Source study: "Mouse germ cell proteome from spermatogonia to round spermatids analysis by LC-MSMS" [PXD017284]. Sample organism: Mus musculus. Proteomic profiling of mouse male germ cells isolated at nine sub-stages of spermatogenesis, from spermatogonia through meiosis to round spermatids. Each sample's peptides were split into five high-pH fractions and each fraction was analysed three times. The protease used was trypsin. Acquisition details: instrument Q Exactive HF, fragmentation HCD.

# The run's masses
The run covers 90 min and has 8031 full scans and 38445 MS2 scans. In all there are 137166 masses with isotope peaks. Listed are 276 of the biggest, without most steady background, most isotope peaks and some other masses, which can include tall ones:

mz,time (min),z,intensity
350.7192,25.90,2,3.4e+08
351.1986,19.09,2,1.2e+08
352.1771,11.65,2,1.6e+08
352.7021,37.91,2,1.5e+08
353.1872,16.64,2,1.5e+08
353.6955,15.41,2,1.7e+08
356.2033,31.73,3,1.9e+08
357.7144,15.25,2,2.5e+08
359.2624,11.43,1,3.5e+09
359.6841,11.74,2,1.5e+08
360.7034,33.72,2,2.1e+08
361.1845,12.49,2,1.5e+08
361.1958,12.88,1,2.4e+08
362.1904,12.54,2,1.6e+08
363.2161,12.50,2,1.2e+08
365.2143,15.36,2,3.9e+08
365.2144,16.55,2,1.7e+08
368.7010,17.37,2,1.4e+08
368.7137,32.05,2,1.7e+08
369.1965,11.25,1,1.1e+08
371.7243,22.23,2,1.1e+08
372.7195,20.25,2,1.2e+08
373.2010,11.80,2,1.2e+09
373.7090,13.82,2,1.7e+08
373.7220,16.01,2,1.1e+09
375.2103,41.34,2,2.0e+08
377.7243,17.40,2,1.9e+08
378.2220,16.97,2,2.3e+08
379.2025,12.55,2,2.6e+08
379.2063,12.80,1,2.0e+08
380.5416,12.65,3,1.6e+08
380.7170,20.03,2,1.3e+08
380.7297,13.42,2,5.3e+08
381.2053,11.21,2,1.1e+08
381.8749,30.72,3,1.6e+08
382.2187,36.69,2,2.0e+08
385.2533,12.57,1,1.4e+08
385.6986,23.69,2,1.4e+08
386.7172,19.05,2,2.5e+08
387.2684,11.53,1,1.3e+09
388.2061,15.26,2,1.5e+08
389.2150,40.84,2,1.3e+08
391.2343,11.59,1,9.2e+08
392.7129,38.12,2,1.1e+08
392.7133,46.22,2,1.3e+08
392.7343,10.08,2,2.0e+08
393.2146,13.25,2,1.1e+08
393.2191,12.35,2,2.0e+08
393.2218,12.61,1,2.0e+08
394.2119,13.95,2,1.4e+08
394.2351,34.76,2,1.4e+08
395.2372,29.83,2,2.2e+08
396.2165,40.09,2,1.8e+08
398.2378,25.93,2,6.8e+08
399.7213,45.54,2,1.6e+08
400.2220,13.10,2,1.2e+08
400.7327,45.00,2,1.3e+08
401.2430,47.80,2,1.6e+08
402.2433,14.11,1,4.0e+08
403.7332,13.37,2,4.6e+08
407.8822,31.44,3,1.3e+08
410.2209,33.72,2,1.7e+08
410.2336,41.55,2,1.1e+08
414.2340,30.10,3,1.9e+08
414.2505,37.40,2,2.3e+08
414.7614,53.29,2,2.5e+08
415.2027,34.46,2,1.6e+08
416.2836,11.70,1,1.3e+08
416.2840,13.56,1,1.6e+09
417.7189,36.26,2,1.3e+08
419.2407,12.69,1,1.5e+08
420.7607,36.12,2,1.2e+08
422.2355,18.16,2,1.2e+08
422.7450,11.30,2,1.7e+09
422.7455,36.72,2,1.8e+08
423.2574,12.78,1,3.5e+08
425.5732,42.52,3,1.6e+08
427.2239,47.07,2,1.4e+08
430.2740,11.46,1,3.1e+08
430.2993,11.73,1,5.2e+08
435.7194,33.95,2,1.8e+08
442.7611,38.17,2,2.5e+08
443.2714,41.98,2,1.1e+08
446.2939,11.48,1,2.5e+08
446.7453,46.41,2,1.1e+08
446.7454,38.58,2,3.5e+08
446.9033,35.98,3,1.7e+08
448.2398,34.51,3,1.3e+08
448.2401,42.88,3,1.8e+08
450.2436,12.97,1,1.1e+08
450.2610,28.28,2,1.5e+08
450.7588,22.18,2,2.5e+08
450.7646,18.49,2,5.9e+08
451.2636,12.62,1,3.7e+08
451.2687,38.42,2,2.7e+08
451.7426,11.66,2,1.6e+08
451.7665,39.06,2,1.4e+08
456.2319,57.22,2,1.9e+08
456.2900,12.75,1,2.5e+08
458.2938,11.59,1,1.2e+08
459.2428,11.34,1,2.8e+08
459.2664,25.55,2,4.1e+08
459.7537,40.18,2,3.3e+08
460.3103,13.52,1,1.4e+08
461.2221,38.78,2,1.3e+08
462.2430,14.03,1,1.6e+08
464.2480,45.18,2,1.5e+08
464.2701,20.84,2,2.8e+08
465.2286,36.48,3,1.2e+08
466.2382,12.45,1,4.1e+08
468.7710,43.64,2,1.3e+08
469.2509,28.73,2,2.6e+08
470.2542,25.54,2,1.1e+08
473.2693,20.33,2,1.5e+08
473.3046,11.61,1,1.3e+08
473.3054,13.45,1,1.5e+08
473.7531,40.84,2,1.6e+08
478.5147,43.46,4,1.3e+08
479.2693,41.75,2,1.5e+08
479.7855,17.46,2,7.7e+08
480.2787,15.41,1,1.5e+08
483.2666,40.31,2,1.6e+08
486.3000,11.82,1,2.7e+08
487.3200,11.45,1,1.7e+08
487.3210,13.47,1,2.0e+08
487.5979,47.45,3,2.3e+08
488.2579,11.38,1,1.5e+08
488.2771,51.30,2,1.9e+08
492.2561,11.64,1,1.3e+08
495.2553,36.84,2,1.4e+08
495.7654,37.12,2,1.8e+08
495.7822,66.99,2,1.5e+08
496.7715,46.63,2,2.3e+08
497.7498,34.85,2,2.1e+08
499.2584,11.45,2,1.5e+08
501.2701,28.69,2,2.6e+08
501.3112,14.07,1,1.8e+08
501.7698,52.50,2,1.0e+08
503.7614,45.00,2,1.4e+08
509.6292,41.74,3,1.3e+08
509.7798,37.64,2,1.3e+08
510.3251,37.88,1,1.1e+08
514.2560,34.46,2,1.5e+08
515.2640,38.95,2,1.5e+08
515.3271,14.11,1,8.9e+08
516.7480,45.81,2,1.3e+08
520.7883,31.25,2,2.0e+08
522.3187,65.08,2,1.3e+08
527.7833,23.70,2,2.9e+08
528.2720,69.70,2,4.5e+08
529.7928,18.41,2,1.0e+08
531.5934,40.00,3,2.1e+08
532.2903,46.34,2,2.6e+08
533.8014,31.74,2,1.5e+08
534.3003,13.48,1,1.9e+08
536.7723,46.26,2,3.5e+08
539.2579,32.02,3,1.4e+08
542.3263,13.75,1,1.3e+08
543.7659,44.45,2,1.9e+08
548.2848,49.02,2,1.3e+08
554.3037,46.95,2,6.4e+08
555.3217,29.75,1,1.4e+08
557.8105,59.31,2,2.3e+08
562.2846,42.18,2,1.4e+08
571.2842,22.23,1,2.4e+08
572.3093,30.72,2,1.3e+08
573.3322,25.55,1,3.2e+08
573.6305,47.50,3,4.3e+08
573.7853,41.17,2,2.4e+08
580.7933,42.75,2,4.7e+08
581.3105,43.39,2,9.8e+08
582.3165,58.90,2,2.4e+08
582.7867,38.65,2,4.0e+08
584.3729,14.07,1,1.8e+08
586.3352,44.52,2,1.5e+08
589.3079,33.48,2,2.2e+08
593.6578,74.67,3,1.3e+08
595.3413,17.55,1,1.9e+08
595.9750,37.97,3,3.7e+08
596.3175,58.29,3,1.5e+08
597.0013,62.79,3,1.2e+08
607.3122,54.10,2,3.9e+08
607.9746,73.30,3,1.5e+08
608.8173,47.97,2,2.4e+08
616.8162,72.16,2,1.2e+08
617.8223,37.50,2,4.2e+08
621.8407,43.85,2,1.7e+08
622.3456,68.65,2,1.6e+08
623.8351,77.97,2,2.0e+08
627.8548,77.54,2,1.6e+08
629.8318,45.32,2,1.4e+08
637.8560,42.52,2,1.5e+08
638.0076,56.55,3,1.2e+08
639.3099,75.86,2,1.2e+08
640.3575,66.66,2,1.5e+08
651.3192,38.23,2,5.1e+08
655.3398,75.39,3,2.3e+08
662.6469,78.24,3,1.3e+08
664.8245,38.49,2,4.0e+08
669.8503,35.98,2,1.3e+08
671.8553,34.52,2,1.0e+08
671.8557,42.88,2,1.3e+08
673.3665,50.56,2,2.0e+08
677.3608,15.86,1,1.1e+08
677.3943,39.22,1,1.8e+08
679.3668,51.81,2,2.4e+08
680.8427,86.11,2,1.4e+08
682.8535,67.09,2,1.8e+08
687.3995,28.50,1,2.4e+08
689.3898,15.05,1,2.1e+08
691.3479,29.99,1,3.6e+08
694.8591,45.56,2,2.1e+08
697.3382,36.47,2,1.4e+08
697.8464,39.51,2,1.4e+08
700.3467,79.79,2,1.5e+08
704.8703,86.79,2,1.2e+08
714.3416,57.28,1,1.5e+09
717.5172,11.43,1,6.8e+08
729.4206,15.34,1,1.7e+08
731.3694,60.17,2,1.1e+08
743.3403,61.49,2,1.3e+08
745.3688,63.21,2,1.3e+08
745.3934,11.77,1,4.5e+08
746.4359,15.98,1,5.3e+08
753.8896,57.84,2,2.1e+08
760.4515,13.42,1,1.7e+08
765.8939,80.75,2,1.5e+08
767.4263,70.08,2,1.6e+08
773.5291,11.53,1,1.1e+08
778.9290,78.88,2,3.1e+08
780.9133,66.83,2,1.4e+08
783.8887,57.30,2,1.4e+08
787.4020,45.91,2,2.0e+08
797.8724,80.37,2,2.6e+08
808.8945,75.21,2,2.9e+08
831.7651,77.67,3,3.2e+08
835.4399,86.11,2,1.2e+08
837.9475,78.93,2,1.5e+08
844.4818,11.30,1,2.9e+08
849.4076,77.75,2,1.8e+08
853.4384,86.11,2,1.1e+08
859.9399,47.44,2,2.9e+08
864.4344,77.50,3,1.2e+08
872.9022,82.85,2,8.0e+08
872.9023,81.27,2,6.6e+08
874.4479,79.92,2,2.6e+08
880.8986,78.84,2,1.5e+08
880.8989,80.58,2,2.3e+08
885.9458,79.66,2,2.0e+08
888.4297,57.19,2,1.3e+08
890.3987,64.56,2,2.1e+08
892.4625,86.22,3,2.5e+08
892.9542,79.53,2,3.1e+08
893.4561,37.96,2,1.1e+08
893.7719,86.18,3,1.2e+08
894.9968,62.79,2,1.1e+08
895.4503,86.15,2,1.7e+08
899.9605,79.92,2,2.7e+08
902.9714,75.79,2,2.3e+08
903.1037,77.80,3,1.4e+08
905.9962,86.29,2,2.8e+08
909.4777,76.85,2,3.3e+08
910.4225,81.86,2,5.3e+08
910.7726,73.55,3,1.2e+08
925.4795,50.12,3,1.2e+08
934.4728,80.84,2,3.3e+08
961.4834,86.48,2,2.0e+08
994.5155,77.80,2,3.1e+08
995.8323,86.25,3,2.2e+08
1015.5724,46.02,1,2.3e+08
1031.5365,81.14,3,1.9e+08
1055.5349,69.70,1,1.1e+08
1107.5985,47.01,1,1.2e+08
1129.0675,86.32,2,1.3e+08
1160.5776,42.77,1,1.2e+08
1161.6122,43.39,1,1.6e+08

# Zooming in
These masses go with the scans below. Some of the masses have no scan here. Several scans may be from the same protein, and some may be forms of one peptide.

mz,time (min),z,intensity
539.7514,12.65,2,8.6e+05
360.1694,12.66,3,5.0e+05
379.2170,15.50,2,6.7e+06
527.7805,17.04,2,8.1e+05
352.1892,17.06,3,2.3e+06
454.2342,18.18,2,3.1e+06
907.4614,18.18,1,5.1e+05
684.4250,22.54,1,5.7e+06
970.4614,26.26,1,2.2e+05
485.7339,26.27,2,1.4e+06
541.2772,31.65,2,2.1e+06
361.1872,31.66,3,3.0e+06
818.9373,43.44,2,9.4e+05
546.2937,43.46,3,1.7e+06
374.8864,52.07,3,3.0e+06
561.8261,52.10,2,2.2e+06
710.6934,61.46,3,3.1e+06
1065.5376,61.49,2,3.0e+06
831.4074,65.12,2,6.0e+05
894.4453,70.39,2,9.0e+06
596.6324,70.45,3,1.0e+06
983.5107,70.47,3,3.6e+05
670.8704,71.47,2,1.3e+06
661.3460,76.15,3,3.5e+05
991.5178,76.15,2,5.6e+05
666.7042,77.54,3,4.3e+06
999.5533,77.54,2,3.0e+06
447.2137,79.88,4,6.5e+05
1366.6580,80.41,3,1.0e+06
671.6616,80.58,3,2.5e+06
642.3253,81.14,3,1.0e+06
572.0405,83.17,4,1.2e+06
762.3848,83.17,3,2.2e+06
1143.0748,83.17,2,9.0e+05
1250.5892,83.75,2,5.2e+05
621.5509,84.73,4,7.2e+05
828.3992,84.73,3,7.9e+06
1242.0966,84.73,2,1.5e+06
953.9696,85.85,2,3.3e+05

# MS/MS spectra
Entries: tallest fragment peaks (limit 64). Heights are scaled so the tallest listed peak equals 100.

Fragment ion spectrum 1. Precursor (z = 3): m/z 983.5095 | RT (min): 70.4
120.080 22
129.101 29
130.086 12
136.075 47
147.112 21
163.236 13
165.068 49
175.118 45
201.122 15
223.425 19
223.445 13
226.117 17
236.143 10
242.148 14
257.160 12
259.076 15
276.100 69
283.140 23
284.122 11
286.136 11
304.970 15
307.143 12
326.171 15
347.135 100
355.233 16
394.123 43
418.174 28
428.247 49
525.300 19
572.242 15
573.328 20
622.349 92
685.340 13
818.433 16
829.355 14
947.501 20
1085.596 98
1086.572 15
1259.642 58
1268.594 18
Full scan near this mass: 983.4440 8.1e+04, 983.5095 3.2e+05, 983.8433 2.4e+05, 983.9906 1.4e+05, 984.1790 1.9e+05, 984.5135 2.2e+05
Peak annotations: y1 +K = 147.112, y4 +PPS = 428.247, y5 +P = 525.300, y6 +P = 622.349, y9 +PDL = 947.501, b2 +M(ox)Q = 276.100, b3 +A = 347.135, b4 +A = 418.174, y1-H2O = 129.101, y1-NH3 = 130.086, b2-NH3 = 259.076, b3-CH4SO = 283.140, b6-H2O = 572.242, internal VAN(deam) = 286.136, internal PDL = 326.171
Top candidate: M(ox)QAAATLTEVAN(deam)GIESLGVKPDLPPPPSK (confidence 90%)
Source protein: Host cell factor 1 (Hcfc1, Q61191)

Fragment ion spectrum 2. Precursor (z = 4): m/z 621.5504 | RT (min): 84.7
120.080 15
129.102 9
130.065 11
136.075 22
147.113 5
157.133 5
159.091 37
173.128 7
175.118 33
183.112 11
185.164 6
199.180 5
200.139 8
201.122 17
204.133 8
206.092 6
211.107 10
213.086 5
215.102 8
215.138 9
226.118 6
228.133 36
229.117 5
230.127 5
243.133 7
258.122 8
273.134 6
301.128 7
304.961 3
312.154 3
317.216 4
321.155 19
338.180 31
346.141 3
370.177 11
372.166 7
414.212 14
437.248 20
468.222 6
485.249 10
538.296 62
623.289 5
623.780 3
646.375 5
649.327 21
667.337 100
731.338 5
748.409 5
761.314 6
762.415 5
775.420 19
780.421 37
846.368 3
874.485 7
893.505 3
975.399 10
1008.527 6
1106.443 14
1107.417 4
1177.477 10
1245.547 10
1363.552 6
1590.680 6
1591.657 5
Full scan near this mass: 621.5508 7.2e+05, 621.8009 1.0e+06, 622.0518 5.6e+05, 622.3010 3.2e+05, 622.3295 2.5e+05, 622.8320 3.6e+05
Peak annotations: y1 +R = 175.118, y2 +Y = 338.180, y3 +V = 437.248, y4 +T = 538.296, y5 +E = 667.337, y6 +I = 780.421, y7 +I = 893.505, y8 +D = 1008.527, b2 +IN = 228.133, b3 +W = 414.212, b4 +A = 485.249, b10 = 1245.547, b13 +MVD = 1590.680, y2-NH3 = 321.155, y5-H2O = 649.327, y6-H2O = 762.415, b2-NH3 = 211.107, b4-NH3 = 468.222, a2 = 200.139, internal TV-CO = 173.128, internal TV-H2O = 183.112, internal TV = 201.122, internal VD = 215.102, internal IE-CO = 215.138, internal DI = 229.117, internal WA-CO = 230.127, internal IE = 243.133, internal WA = 258.122, internal NW-CO = 273.134, internal NW = 301.128, internal MVD = 346.141, internal NWA = 372.166, immonium Y = 136.075, immonium W = 159.091
Top candidate: INWAMEDKQEMVDIIETVYR (confidence 99%)
Source protein: Thioredoxin-like protein 4A (Txnl4a, P83877)

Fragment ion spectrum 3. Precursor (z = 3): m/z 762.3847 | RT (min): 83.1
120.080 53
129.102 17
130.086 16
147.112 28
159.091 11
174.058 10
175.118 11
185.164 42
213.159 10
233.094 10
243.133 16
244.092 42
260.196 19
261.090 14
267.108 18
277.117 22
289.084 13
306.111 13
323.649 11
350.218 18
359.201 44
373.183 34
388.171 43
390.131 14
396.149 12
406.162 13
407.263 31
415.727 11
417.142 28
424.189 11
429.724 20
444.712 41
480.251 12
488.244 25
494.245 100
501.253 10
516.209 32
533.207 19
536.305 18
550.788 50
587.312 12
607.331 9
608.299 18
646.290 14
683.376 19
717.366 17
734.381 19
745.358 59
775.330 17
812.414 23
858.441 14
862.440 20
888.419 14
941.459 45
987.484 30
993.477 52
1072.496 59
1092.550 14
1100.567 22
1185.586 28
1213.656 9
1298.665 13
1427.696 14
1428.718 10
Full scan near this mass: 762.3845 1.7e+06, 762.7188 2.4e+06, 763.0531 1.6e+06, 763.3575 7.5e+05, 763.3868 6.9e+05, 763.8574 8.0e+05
Peak annotations: y1 +K = 147.112, y2 +L = 260.196, y3 +F = 407.263, y4 +E = 536.305, y5 +F = 683.376, y6 +E = 812.414, y7 +E = 941.459, y8 +M = 1072.496, y9 +L = 1185.586, y10 +L = 1298.665, y11 +E = 1427.696, b2 +VL = 213.159, b3 +H = 350.218, b5 +EE = 608.299, b6 +H = 745.358, b6 2+ = 373.183, b7 +I = 858.441, b7 2+ = 429.724, b8 +E = 987.484, b8 2+ = 494.245, b9 +L = 1100.567, b9 2+ = 550.788, b10 +L = 1213.656, b10 2+ = 607.331, y1-H2O = 129.102, y1-NH3 = 130.086, a2 = 185.164, a6 = 717.366, internal ME-CO = 233.094, internal IE = 243.133, internal ME = 261.090, internal HE = 267.108, internal EF = 277.117, internal MEE = 390.131, internal HEE = 396.149, internal HEEH = 533.207, immonium F = 120.080
Top candidate: VLHEEHIELLMEEFEFLK (confidence 99%)
Source protein: Biliverdin reductase A (Blvra, Q9CY64)

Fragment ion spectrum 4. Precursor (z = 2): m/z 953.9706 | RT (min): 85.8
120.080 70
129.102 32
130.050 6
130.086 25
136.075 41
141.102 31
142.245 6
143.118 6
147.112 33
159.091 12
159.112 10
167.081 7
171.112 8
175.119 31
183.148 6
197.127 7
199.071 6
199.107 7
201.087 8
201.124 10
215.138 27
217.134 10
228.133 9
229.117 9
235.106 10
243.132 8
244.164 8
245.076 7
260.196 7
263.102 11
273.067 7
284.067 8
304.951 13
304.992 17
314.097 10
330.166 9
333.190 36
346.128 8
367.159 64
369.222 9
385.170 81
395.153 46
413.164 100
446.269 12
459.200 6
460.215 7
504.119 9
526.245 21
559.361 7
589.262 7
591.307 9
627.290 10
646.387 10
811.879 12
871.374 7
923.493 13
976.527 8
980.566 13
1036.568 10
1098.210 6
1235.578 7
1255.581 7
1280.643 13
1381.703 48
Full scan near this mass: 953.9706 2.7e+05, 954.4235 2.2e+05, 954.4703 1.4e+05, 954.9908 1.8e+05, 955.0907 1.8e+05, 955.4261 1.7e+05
Peak annotations: y1 +K = 147.112, y2 +W = 333.190, y3 +I = 446.269, y4 +L = 559.361, y5 +S = 646.387, y7 +NY = 923.493, y8 +I = 1036.568, y10 +DE = 1280.643, y11 +T = 1381.703, b3 +(pyro)-QDS = 314.097, b4 +V = 413.164, b5 +I = 526.245, b6 +T = 627.290, b8 +DE = 871.374, y1-H2O = 129.102, y1-NH3 = 130.086, b4-H2O = 395.153, a2 = 199.071, a4 = 385.170, internal IT-H2O = 197.127, internal SL = 201.124, internal IT = 215.138, internal IN = 228.133, internal EI = 243.132, internal DE = 245.076, internal ITD = 330.166, immonium Y = 136.075, immonium W = 159.091
Top candidate: (pyro)-QDSVITDEINYSLIWK (confidence 99%)
Source protein: Glutamate--cysteine ligase catalytic subunit (Gclc, P97494)

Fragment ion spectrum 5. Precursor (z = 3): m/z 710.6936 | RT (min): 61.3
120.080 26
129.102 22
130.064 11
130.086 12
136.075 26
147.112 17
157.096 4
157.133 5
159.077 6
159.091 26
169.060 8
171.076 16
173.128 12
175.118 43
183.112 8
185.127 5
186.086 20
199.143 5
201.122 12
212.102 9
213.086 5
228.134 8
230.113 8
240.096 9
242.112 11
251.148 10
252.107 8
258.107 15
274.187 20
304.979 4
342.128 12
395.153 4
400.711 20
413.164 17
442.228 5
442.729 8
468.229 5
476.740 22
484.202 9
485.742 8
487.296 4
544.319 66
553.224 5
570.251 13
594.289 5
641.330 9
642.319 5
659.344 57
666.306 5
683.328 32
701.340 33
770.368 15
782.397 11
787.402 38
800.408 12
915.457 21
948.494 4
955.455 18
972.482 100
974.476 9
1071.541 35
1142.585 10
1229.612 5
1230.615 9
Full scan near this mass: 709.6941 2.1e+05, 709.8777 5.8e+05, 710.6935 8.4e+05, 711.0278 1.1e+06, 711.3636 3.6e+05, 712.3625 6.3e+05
Peak annotations: y1 +R = 175.118, y2 +V = 274.187, y4 +NV = 487.296, y5 +G = 544.319, y6 +N(deam) = 659.344, y7 +Q = 787.402, y8 +Q = 915.457, y9 +G = 972.482, y10 +V = 1071.541, y11 +A = 1142.585, y12 +S = 1229.612, b2 +QE = 258.107, b7 = 701.340, b8 +V = 800.408, y6-NH3 = 642.319, y7-NH3 = 770.368, y9-NH3 = 955.455, b2-H2O = 240.096, b3-NH3 = 342.128, b4-NH3 = 413.164, b5-NH3 = 484.202, b6-H2O = 570.251, b7-H2O = 683.328, b8-H2O = 782.397, a2 = 230.113, internal VG-CO = 129.102, internal VG = 157.096, internal AS = 159.077, internal SL-CO = 173.128, internal SL-H2O = 183.112, internal GQ = 186.086, internal VV = 199.143, internal SL = 201.122, internal AVG = 228.134
Top candidate: QETAASLVTSAVGQQN(deam)GNVVR (confidence 99%)
Source protein: Host cell factor 1 (Hcfc1, Q61191)

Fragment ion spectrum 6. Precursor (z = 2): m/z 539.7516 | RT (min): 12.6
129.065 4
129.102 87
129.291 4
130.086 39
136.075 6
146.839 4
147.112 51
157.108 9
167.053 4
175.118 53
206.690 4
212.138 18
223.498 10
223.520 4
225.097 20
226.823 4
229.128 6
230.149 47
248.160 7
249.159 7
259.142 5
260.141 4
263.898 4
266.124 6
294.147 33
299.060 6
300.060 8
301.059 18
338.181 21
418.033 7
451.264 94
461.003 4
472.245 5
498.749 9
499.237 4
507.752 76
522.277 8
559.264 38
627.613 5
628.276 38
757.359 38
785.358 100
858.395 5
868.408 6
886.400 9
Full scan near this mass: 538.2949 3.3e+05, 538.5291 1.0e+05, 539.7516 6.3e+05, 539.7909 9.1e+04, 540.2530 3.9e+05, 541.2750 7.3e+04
Peak annotations: y1 +K = 147.112, y2 +M(ox) = 294.147, b5 = 559.264, b7 +PE = 785.358, y1-H2O = 129.102, y1-NH3 = 130.086, y2-CH4SO = 230.149, precursor-CH4SO 2+ = 507.752
Top candidate: RPMSSPEM(ox)K (confidence 90%)
Source protein: Host cell factor 1 (Hcfc1, Q61191)

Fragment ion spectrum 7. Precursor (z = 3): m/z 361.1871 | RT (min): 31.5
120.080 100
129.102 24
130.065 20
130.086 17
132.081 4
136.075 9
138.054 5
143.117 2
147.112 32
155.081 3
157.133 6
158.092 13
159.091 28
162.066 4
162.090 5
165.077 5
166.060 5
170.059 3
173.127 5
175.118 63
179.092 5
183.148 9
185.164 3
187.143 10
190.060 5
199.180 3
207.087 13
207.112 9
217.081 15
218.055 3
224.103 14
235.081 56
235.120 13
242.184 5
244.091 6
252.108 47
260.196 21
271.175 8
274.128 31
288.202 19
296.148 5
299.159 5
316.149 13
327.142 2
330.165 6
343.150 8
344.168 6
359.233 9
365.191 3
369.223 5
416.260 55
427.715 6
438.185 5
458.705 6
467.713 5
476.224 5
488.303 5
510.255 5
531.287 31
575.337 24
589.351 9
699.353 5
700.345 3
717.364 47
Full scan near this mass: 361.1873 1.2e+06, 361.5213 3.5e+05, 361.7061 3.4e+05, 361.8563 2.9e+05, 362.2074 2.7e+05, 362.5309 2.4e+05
Peak annotations: y1 +R = 175.118, y2 +I = 288.202, y4 +GA = 416.260, y5 +D = 531.287, y6 +W = 717.364, y7 2+ +H = 427.715, b3 +INH = 365.191, y1-NH3 = 158.092, y2-NH3 = 271.175, y6-H2O = 699.353, y6-NH3 = 700.345, y8-NH3 2+ = 476.224, internal DGA = 244.091, internal NHW = 438.185, immonium W = 159.091
Top candidate: INHWDGAIR (confidence 99%)
Source protein: Tubulin-specific chaperone D (Tbcd, Q8BYA0)

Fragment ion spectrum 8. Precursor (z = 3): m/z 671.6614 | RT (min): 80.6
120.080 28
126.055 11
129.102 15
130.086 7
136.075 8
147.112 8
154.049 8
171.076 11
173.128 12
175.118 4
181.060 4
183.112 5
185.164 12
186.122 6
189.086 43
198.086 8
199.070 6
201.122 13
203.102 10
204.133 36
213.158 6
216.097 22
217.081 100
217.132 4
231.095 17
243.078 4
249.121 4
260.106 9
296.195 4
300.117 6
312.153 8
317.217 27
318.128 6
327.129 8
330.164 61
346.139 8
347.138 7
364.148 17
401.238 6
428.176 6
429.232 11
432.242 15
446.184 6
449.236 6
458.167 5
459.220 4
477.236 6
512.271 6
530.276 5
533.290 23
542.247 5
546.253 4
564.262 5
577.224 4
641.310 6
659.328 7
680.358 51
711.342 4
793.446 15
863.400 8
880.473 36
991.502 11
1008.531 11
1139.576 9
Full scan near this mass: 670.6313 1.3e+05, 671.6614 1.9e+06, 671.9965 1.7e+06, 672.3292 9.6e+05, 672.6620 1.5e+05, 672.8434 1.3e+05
Peak annotations: y1 +K = 147.112, y2 +G = 204.133, y3 +I = 317.217, y4 +D = 432.242, y5 +T = 533.290, y6 +F = 680.358, y7 +I = 793.446, y8 +S = 880.473, y9 +Q = 1008.531, y10 +M = 1139.576, b2 +SE = 217.081, b3 +L = 330.164, b4 +V = 429.232, b5 +T = 530.276, y1-H2O = 129.102, y1-NH3 = 130.086, y2-H2O = 186.122, y9-NH3 = 991.502, b2-H2O = 199.070, b3-H2O = 312.153, b5-H2O = 512.271, b6-H2O = 641.310, a2 = 189.086, a4 = 401.238, internal VT-CO = 173.128, internal VT-H2O = 183.112, internal LV-CO = 185.164, internal SQ-H2O = 198.086, internal VT = 201.122, internal TE-CO = 203.102, internal LV = 213.158, internal SQ = 216.097, internal TE = 231.095, internal FT = 249.121, internal QM = 260.106, internal TES-H2O = 300.117, internal TES = 318.128, internal FTD-H2O = 346.139, internal SQM = 347.138, internal FTD = 364.148, internal TESQ = 446.184, internal SIFT = 449.236, immonium F = 120.080
Top candidate: SELVTESQMQSIFTDIGK (confidence 99%)
Source protein: Nuclear pore complex protein Nup160 (Nup160, Q9Z0W3)

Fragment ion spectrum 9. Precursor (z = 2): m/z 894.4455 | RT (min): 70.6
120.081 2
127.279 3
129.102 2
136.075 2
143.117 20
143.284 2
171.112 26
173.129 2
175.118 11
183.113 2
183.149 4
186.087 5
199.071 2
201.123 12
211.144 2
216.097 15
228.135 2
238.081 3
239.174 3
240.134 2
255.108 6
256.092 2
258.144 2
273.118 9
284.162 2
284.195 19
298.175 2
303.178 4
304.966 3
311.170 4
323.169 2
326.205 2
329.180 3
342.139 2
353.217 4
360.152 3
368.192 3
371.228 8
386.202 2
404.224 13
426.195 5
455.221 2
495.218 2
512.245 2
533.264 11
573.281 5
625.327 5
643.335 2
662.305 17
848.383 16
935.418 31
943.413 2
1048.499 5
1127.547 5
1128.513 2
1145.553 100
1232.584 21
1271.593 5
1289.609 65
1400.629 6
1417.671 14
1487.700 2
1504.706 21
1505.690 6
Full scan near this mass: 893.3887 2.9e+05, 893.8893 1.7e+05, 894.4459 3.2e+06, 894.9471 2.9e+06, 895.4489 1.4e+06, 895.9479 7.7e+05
Peak annotations: y1 +R = 175.118, y2 +Q = 303.178, y3 +T = 404.224, y4 +E = 533.264, y5 +E = 662.305, y6 +W = 848.383, y7 +S = 935.418, y8 +L = 1048.499, y9 +P = 1145.553, y9 2+ = 573.281, y10 +S = 1232.584, y11 +G = 1289.609, y12 +Q = 1417.671, y13 +S = 1504.706, b2 +GL = 171.112, b3 +L = 284.195, b4 +S = 371.228, b7 +QGS = 643.335, y9-H2O = 1127.547, y9-NH3 = 1128.513, y11-H2O = 1271.593, y12-NH3 = 1400.629, b4-H2O = 353.217, b7-H2O = 625.327, a2 = 143.117, internal LS-CO = 173.129, internal LS-H2O = 183.113, internal PL-CO = 183.149, internal QG = 186.087, internal LS = 201.123, internal PL = 211.144, internal SQ = 216.097, internal SQG-H2O = 255.108, internal SQG = 273.118, internal SPL = 298.175, internal LSQ-H2O = 311.170, internal LSQ = 329.180, internal SQGS = 360.152, internal LSQG = 386.202
Top candidate: GLLSQGSPLSWEETQR (confidence 99%)
Source protein: Glutamate--cysteine ligase catalytic subunit (Gclc, P97494)

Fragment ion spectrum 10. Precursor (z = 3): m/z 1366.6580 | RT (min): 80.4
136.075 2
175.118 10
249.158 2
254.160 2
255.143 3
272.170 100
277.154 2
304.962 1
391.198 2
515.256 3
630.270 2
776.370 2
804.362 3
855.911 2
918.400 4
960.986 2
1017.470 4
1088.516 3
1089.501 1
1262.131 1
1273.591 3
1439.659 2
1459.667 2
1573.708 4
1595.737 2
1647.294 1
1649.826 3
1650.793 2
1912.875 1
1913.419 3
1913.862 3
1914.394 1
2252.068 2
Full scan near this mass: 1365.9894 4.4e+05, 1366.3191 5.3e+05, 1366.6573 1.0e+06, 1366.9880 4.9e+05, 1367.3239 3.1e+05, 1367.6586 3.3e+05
Peak annotations: y1 +R = 175.118, y2 +P = 272.170, y4 +QD = 515.256, y5 +D = 630.270, y14 2+ = 855.911, y16 2+ +PL = 960.986, y21 2+ = 1262.131, b2 +YI = 277.154, b3 +N = 391.198, b6 +FEH = 804.362, b7 +N = 918.400, b8 +V = 1017.470, b9 +A = 1088.516, b11 +GQ = 1273.591, b12 +W = 1459.667, b13 +N = 1573.708, b32 2+ = 1912.875, y2-H2O = 254.160, y2-NH3 = 255.143, y13-H2O = 1595.737, a2 = 249.158, a6 = 776.370, immonium Y = 136.075
Top candidate: YINFEHNVAGQWNPVFMQPLPEEEIVIRDDQDPR selected as M+2 (confidence 90%)
Source protein: Nuclear pore complex protein Nup160 (Nup160, Q9Z0W3)

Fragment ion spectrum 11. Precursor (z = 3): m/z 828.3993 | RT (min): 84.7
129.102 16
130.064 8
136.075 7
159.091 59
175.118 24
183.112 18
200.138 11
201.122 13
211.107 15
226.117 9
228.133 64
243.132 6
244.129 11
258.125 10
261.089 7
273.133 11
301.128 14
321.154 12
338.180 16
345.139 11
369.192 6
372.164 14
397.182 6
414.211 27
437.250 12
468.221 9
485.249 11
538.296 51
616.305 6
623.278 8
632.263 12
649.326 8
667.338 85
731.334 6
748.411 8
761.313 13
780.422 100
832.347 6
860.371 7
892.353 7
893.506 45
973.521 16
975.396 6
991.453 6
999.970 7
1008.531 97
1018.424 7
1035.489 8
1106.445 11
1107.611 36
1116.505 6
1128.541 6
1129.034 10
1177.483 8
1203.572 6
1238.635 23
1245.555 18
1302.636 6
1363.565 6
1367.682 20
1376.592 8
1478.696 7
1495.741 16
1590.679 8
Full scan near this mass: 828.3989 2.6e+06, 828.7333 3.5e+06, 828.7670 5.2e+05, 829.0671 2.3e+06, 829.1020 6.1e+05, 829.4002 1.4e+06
Same neutral mass as scan 2, at another charge and at about the same time. Recurring here: that scan's y1, y2, y3, y4, y5, y6, y7 and y8.
Peak annotations: y1 +R = 175.118, y2 +Y = 338.180, y3 +V = 437.250, y4 +T = 538.296, y5 +E = 667.338, y6 +I = 780.422, y7 +I = 893.506, y8 +D = 1008.531, y10 +MV = 1238.635, y11 +E = 1367.682, y12 +Q = 1495.741, y16 2+ = 999.970, y17 2+ +A = 1035.489, y18 2+ +W = 1128.541, b2 +IN = 228.133, b3 +W = 414.211, b4 +A = 485.249, b9 = 1116.505, b10 +E = 1245.555, b10 2+ = 623.278, b11 +M = 1376.592, b13 +VD = 1590.679, y2-NH3 = 321.154, y5-H2O = 649.326, y16-NH3 2+ = 991.453, b2-NH3 = 211.107, b3-NH3 = 397.182, b4-NH3 = 468.221, a2 = 200.138, internal TV-H2O = 183.112, internal TV = 201.122, internal IE = 243.132, internal DK = 244.129, internal WA = 258.125, internal ME = 261.089, internal NW-CO = 273.133, internal NW = 301.128, internal NWA = 372.164, immonium Y = 136.075, immonium W = 159.091, y18 2+ M+1 = 1129.034
Top candidate: INWAMEDKQEMVDIIETVYR (confidence 99%)
Source protein: Thioredoxin-like protein 4A (Txnl4a, P83877)

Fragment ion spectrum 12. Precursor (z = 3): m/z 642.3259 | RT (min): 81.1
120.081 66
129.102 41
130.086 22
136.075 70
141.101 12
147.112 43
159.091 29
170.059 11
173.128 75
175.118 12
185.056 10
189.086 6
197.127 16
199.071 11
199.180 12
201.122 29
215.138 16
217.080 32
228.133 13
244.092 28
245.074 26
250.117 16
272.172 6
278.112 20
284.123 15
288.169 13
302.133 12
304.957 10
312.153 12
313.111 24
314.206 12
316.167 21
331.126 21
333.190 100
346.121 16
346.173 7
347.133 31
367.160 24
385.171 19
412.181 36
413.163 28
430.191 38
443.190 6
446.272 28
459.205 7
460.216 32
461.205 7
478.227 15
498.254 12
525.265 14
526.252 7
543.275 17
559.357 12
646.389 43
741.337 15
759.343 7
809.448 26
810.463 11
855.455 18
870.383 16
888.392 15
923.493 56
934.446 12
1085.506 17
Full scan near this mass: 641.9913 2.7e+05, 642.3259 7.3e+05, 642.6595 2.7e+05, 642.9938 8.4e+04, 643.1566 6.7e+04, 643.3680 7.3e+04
Peak annotations: y1 +K = 147.112, y2 +W = 333.190, y3 +I = 446.272, y4 +L = 559.357, y5 +S = 646.389, y6 +Y = 809.448, y7 +N = 923.493, b2 +QD = 244.092, b3 +S = 331.126, b4 +V = 430.191, b5 +I = 543.275, b7 +TD = 759.343, b8 +E = 888.392, y1-H2O = 129.102, y1-NH3 = 130.086, y2-NH3 = 316.167, b3-H2O = 313.111, b4-H2O = 412.181, b4-NH3 = 413.163, b5-H2O = 525.265, b5-NH3 = 526.252, b7-H2O = 741.337, b8-H2O = 870.383, internal SL-CO = 173.128, internal TD-CO = 189.086, internal IT-H2O = 197.127, internal TD-H2O = 199.071, internal SL = 201.122, internal IT = 215.138, internal TD = 217.080, internal IN = 228.133, internal DE = 245.074, internal NY-CO = 250.117, internal NY = 278.112, internal DSV-H2O = 284.123, internal DSV = 302.133, internal VIT = 314.206, internal TDE = 346.121, internal ITDE = 459.205, internal INYS = 478.227, immonium Y = 136.075, immonium W = 159.091
Top candidate: QDSVITDEINYSLIWK selected as M+1 (confidence 99%)
Source protein: Glutamate--cysteine ligase catalytic subunit (Gclc, P97494)

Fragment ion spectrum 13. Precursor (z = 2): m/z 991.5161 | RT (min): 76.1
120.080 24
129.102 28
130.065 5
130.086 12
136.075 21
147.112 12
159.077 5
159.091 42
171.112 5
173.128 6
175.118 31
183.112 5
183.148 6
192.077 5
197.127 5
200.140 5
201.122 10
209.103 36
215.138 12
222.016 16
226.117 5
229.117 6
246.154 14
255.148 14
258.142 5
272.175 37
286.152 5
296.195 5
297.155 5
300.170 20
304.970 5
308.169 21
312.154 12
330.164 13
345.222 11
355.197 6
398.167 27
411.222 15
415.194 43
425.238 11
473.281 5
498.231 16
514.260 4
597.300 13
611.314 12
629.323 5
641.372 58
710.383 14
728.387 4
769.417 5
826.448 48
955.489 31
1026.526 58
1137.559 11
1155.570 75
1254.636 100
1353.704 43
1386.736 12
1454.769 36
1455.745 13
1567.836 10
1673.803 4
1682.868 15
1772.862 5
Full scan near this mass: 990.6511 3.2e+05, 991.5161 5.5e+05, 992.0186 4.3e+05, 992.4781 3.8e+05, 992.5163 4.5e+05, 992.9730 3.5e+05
Peak annotations: y1 +R = 175.118, y2 +A = 246.154, y3 +V = 345.222, y4 +Q = 473.281, y6 +PA = 641.372, y7 +Q = 769.417, y8 +G = 826.448, y9 +E = 955.489, y10 +A = 1026.526, y11 +E = 1155.570, y12 +V = 1254.636, y13 +V = 1353.704, y14 +T = 1454.769, y15 +L = 1567.836, y16 +D = 1682.868, b2 +WL = 300.170, b3 +D = 415.194, b5 +LT = 629.323, b6 +V = 728.387, y11-H2O = 1137.559, b5-H2O = 611.314, b6-H2O = 710.383, a2 = 272.175, internal VA = 171.112, internal TV-CO = 173.128, internal TV-H2O = 183.112, internal LT-H2O = 197.127, internal TV = 201.122, internal LT = 215.138, internal QP = 226.117, internal LD = 229.117, internal QPA = 297.155, internal DLT-H2O = 312.154, internal DLT = 330.164, immonium W = 159.091
Top candidate: WLDLTVVEAEGQPAQVAR (confidence 99%)
Source protein: Protein THEMIS2 (Themis2, Q91YX0)

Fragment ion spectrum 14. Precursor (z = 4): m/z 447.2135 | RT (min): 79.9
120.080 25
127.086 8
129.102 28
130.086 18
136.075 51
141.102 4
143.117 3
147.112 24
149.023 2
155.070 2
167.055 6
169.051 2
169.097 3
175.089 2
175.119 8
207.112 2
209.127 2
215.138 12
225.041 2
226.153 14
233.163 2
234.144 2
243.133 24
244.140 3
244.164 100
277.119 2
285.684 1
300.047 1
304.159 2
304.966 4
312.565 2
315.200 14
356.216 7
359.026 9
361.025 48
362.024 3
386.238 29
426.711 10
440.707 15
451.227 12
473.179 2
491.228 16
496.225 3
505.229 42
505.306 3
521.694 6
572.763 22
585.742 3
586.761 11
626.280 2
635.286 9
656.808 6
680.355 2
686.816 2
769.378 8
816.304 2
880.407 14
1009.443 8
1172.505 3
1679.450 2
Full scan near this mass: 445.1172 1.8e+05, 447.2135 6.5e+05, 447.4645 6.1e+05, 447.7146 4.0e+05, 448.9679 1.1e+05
Peak annotations: y1 +K = 147.112, y2 +P = 244.164, y3 +A = 315.200, y4 +A = 386.238, y10 2+ = 585.742, b2 +LE = 243.133, b3 +L = 356.216, b7 = 880.407, b8 +E = 1009.443, b9 +Y = 1172.505, y1-H2O = 129.102, y1-NH3 = 130.086, y2-H2O = 226.153, a2 = 215.138, internal AP-CO = 141.102, internal AP = 169.097, immonium F = 120.080, immonium Y = 136.075
Top candidate: LELFLPEEYPMAAPK with a calcium ion in place of two protons (+37.947 Da); the site is not settled (confidence 90%)
Source protein: Ubiquitin-conjugating enzyme E2 N (Ube2n, P61089)

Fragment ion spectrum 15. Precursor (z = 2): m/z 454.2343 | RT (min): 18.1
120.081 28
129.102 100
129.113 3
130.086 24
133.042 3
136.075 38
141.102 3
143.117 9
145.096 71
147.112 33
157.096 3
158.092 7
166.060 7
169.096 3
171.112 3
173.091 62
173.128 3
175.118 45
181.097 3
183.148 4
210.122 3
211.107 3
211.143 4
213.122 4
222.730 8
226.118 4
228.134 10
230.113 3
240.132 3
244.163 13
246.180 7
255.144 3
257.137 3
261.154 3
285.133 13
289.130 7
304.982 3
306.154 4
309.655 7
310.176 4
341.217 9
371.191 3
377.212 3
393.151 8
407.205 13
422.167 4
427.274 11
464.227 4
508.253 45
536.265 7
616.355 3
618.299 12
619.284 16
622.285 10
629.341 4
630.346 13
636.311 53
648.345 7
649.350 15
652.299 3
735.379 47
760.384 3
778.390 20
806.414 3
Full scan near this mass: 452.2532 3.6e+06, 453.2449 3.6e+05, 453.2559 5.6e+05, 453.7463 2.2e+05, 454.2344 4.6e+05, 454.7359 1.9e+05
Peak annotations: y1 +R = 175.118, y3 +TM = 407.205, y4 +T = 508.253, y5 +Q = 636.311, y6 +V = 735.379, y7 +A = 806.414, b2 +TA = 173.091, y1-NH3 = 158.092, y2-NH3 = 289.130, y5-H2O = 618.299, y5-NH3 = 619.284, y5-H2O 2+ = 309.655, a2 = 145.096, a3 = 244.163, internal AV-CO = 143.117, internal AV = 171.112, internal VQ = 228.134, internal QT = 230.113, immonium R = 129.113
Top candidate: TAVQTTMR (confidence 99%)
Source protein: Ubiquitin-associated domain-containing protein 1 (Ubac1, Q8VDI7)

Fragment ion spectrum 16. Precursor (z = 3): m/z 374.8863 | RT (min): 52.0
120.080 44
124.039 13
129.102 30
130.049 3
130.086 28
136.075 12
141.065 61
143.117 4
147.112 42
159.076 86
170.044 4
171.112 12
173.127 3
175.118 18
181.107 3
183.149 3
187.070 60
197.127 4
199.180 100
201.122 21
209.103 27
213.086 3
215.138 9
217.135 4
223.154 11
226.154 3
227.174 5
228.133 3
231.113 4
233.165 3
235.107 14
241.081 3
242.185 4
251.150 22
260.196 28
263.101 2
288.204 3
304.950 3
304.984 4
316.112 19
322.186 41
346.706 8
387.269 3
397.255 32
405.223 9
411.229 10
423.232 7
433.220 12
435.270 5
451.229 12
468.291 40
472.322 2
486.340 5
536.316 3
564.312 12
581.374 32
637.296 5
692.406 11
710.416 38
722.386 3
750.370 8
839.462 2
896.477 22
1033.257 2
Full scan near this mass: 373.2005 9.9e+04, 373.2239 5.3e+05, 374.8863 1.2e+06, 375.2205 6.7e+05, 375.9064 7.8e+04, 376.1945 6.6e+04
Peak annotations: y1 +K = 147.112, y2 +L = 260.196, y3 +H = 397.255, y4 +A = 468.291, y5 +L = 581.374, y6 +E = 710.416, y7 +E = 839.462, y8 +G = 896.477, b2 +LI = 227.174, y1-H2O = 129.102, y1-NH3 = 130.086, y2-H2O = 242.185, y6-H2O = 692.406, y6-H2O 2+ = 346.706, y7-H2O 2+ = 411.229, b8-H2O 2+ = 423.232, a2 = 199.180, internal GEE = 316.112, internal LAH = 322.186, internal LAHL = 435.270, internal ELAH = 451.229
Top candidate: LIGEELAHLK (confidence 99%)
Source protein: Ataxin-3 (Atxn3, Q9CVD2)

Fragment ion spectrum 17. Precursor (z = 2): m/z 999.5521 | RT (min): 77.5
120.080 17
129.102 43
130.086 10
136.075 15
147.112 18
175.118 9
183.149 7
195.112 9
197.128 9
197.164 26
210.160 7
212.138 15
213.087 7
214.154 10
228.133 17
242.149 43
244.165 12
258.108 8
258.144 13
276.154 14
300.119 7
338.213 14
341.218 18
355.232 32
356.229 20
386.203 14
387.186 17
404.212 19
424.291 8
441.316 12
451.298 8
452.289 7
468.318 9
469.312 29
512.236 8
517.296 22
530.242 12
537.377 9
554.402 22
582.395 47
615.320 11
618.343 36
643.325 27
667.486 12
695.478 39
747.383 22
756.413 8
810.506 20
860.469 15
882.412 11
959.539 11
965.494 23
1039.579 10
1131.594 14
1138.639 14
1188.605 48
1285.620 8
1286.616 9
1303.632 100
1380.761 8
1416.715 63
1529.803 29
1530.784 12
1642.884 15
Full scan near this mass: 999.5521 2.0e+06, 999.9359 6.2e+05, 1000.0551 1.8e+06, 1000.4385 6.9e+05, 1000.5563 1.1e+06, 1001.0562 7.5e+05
Peak annotations: y1 +K = 147.112, y2 +E = 276.154, y3 +Q = 404.212, y4 +L = 517.296, y5 +T = 618.343, y6 +E = 747.383, y7 +L = 860.469, y8 +V = 959.539, y10 +GD = 1131.594, y11 +G = 1188.605, y12 +N(deam) = 1303.632, y13 +L = 1416.715, y14 +L = 1529.803, y15 +L = 1642.884, b3 +KVQ = 356.229, b4 +L = 469.312, b5 +L = 582.395, b6 +L = 695.478, b7 +N(deam) = 810.506, b10 +GGD = 1039.579, b11 +V = 1138.639, b13 +LE = 1380.761, y1-H2O = 129.102, y1-NH3 = 130.086, y2-H2O = 258.144, y3-H2O = 386.203, y3-NH3 = 387.186, y12-H2O = 1285.620, y12-NH3 = 1286.616, b2-H2O = 210.160, b4-H2O = 451.298, b4-NH3 = 452.289, a4 = 441.316, a5 = 554.402, a6 = 667.486, internal QL-CO = 214.154, internal VQ = 228.133, internal QL = 242.149, internal QE = 258.108, internal VQL = 341.218, internal QLL = 355.232, internal QLLL = 468.318
Top candidate: KVQLLLN(deam)GGDVLETLQEK (confidence 99%)
Source protein: Glutamate--cysteine ligase catalytic subunit (Gclc, P97494)

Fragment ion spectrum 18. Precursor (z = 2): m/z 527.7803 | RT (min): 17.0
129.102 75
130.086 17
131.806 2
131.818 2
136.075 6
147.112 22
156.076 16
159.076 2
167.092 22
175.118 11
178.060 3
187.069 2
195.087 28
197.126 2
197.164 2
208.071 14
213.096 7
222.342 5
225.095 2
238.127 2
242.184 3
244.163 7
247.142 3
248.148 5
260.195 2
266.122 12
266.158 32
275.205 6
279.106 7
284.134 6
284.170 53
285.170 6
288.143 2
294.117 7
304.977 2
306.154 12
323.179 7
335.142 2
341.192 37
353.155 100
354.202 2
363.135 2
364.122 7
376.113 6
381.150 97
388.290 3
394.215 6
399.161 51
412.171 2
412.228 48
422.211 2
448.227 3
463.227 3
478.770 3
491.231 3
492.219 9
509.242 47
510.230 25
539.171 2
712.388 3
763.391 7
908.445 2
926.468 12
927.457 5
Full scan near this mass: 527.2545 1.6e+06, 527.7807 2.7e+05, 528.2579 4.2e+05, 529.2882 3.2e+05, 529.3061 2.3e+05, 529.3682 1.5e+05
Peak annotations: y1 +K = 147.112, y2 +K = 275.205, y3 +L = 388.290, y6 +MED = 763.391, y7 +Y = 926.468, b7 = 908.445, y1-H2O = 129.102, y1-NH3 = 130.086, immonium Y = 136.075
Top candidate: KYMEDLKK (confidence 90%)
Source protein: Glucose 1,6-bisphosphate synthase (Pgm2l1, Q8CAA7)

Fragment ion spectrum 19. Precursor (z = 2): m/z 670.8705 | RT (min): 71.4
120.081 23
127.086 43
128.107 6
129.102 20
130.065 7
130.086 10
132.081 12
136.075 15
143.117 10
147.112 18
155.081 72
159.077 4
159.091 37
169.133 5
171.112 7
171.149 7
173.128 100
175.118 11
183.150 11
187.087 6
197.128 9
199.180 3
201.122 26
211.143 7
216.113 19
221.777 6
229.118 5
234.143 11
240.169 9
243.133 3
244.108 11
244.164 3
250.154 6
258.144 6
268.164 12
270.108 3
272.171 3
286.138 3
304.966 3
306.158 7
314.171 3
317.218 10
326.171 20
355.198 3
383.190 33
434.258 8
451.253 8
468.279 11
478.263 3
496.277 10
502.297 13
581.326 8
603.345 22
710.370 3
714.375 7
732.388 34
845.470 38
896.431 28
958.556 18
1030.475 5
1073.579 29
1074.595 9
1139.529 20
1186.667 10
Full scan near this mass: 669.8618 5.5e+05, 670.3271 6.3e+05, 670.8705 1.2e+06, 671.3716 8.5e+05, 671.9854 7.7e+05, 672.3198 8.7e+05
Peak annotations: y1 +K = 147.112, y3 +GL = 317.218, y5 +GQ = 502.297, y6 +T = 603.345, y7 +E = 732.388, y8 +I = 845.470, y9 +L = 958.556, y10 +D = 1073.579, y11 +L = 1186.667, b2 +GP = 155.081, b3 +L = 268.164, b4 +D = 383.190, b5 +L = 496.277, y1-H2O = 129.102, y1-NH3 = 130.086, y7-H2O = 714.375, b3-H2O = 250.154, b5-H2O = 478.263, a2 = 127.086, a3 = 240.169, a4 = 355.198, a5 = 468.279, internal GL-CO = 143.117, internal TG = 159.077, internal GL = 171.112, internal PL-CO = 183.150, internal PL = 211.143, internal LD = 229.118, internal IE = 243.133, internal PLD = 326.171
Top candidate: GPLDLIETGQGLK (confidence 99%)
Source protein: Pleckstrin homology-like domain family B member 1 (Phldb1, Q6PDH0)
Probable second peptide in the scan: SIGWGEEFSLSK (2+), giving b2 = 201.122, y2 = 234.143, b3 = 258.144, y4 = 434.258, y5 = 581.326, y6 = 710.370, y8 = 896.431, y10 = 1139.529

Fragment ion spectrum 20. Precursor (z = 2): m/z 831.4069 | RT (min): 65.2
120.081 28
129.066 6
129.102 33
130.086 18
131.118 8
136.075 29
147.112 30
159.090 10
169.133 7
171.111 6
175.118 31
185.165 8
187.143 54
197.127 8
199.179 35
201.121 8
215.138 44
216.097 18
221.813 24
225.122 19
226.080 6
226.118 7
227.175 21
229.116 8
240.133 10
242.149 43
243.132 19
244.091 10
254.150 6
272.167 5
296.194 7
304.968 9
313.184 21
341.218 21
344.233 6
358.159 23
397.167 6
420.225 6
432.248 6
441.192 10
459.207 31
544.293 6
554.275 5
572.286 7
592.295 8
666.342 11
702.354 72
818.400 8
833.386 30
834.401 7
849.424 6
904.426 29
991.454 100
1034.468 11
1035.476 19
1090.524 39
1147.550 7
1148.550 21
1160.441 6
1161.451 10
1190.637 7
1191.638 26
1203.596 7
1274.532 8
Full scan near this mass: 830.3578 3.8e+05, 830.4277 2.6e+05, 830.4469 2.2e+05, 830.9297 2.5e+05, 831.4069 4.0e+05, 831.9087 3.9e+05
Peak annotations: y1 +R = 175.118, y6 = 702.354, y7 +M = 833.386, y8 +A = 904.426, y9 +S = 991.454, y10 +V = 1090.524, y11 +L = 1203.596, b2 +TL = 215.138, b4 +ED = 459.207, b5 +L = 572.286, b2-H2O = 197.127, b4-H2O = 441.192, b5-H2O = 554.275, a2 = 187.143, a5 = 544.293, internal DL-CO = 201.121, internal LE-H2O = 225.122, internal PQ = 226.118, internal DL = 229.116, internal LE = 243.132, internal LED = 358.159
Top candidate: TLEDLVSAMPQNSTR (confidence 99%)
Source protein: Protein THEMIS2 (Themis2, Q91YX0)

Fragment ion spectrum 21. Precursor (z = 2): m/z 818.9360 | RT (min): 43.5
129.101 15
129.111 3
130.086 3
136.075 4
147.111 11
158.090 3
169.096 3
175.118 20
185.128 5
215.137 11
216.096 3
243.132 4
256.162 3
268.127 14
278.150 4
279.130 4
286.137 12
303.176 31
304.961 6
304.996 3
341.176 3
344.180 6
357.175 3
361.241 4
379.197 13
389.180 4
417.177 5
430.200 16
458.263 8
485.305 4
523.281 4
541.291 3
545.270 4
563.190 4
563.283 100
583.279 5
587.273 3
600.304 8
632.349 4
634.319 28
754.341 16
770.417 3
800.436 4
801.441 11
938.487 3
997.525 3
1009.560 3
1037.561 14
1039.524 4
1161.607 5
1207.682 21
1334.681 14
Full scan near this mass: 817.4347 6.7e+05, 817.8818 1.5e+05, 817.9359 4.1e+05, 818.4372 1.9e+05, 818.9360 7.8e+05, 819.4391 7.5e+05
Peak annotations: y1 +R = 175.118, y2 +Q = 303.176, y5 +PAE = 600.304, y7 +AV = 770.417, y10 +GGL = 997.525, y12 +PL = 1207.682, b4 = 430.200, b10 = 938.487, b11 +V = 1037.561, b14 +PAE = 1334.681, y1-NH3 = 158.090, y5-NH3 = 583.279, immonium R = 129.111
Top candidate: SGERPLGGLAVPAEQR (confidence 90%)
Source protein: Terminal nucleotidyltransferase 4B (Tent4b, Q68ED3)

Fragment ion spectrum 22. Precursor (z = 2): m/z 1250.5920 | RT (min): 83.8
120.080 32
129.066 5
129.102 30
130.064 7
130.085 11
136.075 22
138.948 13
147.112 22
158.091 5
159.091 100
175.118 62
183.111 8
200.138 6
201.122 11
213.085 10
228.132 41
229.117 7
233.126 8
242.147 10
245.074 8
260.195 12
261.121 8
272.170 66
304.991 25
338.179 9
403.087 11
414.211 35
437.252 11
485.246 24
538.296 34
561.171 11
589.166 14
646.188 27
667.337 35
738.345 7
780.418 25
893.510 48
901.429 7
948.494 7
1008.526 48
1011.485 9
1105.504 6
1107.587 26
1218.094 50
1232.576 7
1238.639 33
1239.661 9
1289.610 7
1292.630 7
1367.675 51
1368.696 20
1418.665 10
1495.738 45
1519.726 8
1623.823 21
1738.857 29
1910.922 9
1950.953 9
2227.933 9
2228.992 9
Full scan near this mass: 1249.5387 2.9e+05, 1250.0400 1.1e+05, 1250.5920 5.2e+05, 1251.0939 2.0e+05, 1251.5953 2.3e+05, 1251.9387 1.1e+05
Peak annotations: y1 +R = 175.118, y2 +Y = 338.179, y3 +V = 437.252, y4 +T = 538.296, y5 +E = 667.337, y6 +I = 780.418, y7 +I = 893.510, y8 +D = 1008.526, y9 +V = 1107.587, y10 +M = 1238.639, y11 +E = 1367.675, y12 +Q = 1495.738, y13 +K = 1623.823, y14 +D = 1738.857, b2 +IN = 228.132, b3 +W = 414.211, b4 +A = 485.246, y1-NH3 = 158.091, a2 = 200.138, precursor-CH4SO 2+ = 1218.094, internal TV-H2O = 183.111, internal TV = 201.122, internal DI = 229.117, internal ED = 245.074, immonium Y = 136.075, immonium W = 159.091
Top candidate: INWAM(ox)EDKQEMVDIIETVYR selected as M+1 (confidence 99%)
Source protein: Thioredoxin-like protein 4A (Txnl4a, P83877)

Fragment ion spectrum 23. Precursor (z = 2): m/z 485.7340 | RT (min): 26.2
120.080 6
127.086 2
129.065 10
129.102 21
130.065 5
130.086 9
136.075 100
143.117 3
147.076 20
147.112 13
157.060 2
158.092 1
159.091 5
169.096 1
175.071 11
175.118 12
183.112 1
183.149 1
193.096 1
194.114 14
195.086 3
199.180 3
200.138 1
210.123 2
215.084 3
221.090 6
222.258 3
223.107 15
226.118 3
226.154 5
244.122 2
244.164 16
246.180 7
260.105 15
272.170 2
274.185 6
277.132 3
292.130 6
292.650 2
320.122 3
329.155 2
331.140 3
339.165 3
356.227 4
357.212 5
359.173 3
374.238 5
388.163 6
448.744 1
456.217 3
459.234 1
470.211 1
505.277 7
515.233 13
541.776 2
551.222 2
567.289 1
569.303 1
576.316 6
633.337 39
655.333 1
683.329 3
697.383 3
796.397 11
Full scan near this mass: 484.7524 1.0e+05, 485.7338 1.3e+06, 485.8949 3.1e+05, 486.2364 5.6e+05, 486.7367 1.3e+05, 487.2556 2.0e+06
Peak annotations: y1 +K = 147.112, y2 +V = 246.180, y3 +Q = 374.238, y4 +M = 505.277, y5 +A = 576.316, y6 +G = 633.337, y7 +Y = 796.397, b2 +SS = 175.071, y1-H2O = 129.102, y1-NH3 = 130.086, y3-H2O = 356.227, y3-NH3 = 357.212, b2-H2O = 157.060, b3-H2O = 320.122, a2 = 147.076, internal GA = 129.065, internal YG-CO = 193.096, internal YG = 221.090, internal MQ = 260.105, internal YGA = 292.130, internal AMQ = 331.140, internal MQV = 359.173, internal GAMQ = 388.163, immonium Y = 136.075
Top candidate: SSYGAMQVK (confidence 99%)
Source protein: Terminal nucleotidyltransferase 4B (Tent4b, Q68ED3) (or a close relative)

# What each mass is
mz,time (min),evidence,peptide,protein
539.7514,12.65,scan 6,RPMSSPEM(ox)K,Hcfc1
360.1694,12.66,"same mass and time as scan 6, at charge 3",RPMSSPEM(ox)K,Hcfc1
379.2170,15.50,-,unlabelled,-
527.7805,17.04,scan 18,KYMEDLKK,Pgm2l1
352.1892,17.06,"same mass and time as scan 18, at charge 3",KYMEDLKK,Pgm2l1
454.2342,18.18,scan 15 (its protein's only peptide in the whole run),TAVQTTMR,Ubac1 (rests on one peptide)
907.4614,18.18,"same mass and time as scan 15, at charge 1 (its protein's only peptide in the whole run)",TAVQTTMR,Ubac1 (rests on one peptide)
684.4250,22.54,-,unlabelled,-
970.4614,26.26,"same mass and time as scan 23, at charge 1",SSYGAMQVK,Tent4b (or a close relative)
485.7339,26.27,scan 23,SSYGAMQVK,Tent4b (or a close relative)
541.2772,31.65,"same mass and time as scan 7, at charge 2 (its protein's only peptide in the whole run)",INHWDGAIR,Tbcd (rests on one peptide)
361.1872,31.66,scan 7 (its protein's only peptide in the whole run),INHWDGAIR,Tbcd (rests on one peptide)
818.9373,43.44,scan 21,SGERPLGGLAVPAEQR,Tent4b
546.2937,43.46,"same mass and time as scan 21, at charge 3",SGERPLGGLAVPAEQR,Tent4b
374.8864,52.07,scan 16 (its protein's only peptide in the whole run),LIGEELAHLK,Atxn3 (rests on one peptide)
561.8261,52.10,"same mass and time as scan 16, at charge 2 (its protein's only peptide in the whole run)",LIGEELAHLK,Atxn3 (rests on one peptide)
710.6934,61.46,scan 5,QETAASLVTSAVGQQN(deam)GNVVR,Hcfc1
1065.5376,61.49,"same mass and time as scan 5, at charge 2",QETAASLVTSAVGQQN(deam)GNVVR,Hcfc1
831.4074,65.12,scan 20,TLEDLVSAMPQNSTR,Themis2
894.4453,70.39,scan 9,GLLSQGSPLSWEETQR,Gclc
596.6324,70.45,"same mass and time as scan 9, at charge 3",GLLSQGSPLSWEETQR,Gclc
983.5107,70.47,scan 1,M(ox)QAAATLTEVAN(deam)GIESLGVKPDLPPPPSK,Hcfc1
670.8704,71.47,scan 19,GPLDLIETGQGLK,Phldb1
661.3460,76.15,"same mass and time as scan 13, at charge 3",WLDLTVVEAEGQPAQVAR,Themis2
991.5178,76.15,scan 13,WLDLTVVEAEGQPAQVAR,Themis2
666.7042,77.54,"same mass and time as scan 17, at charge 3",KVQLLLN(deam)GGDVLETLQEK,Gclc
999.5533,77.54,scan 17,KVQLLLN(deam)GGDVLETLQEK,Gclc
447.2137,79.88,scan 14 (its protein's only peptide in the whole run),"LELFLPEEYPMAAPK plus a calcium ion in place of two protons (+37.947 Da), site not determined",Ube2n (rests on one peptide)
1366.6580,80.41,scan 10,YINFEHNVAGQWNPVFMQPLPEEEIVIRDDQDPR selected as M+2,Nup160
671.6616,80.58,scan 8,SELVTESQMQSIFTDIGK,Nup160
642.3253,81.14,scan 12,QDSVITDEINYSLIWK selected as M+1,Gclc
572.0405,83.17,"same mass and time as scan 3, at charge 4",VLHEEHIELLMEEFEFLK,Blvra
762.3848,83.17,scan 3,VLHEEHIELLMEEFEFLK,Blvra
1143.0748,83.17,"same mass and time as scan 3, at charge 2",VLHEEHIELLMEEFEFLK,Blvra
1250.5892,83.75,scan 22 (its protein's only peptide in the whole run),INWAM(ox)EDKQEMVDIIETVYR selected as M+1,Txnl4a (rests on one peptide)
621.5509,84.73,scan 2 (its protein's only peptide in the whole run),INWAMEDKQEMVDIIETVYR,Txnl4a (rests on one peptide)
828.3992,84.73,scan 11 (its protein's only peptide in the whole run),INWAMEDKQEMVDIIETVYR,Txnl4a (rests on one peptide)
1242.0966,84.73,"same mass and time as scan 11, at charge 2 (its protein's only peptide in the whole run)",INWAMEDKQEMVDIIETVYR,Txnl4a (rests on one peptide)
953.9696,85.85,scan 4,(pyro)-QDSVITDEINYSLIWK,Gclc

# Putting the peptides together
- Scans 1, 5 and 6: 3 peptides of Host cell factor 1 (Hcfc1, Q61191). These scans cover residues 1053-1073, 1785-1813 and 2026-2034 of its 2045 residues.
- Scans 4, 9, 12 and 17: 3 peptides of Glutamate--cysteine ligase catalytic subunit (Gclc, P97494). These scans cover residues 2-17, 64-81 and 589-604 of its 637 residues.
- Scans 8 and 10: 2 peptides of Nuclear pore complex protein Nup160 (Nup160, Q9Z0W3). These scans cover residues 141-158 and 387-420 of its 1402 residues.
- Scans 13 and 20: 2 peptides of Protein THEMIS2 (Themis2, Q91YX0). These scans cover residues 92-106 and 505-522 of its 663 residues.
- Scans 21 and 23: 2 peptides of Terminal nucleotidyltransferase 4B (Tent4b, Q68ED3). These scans cover residues 4-19 and 387-395 of its 633 residues. 1 of the peptides could also come from a close relative.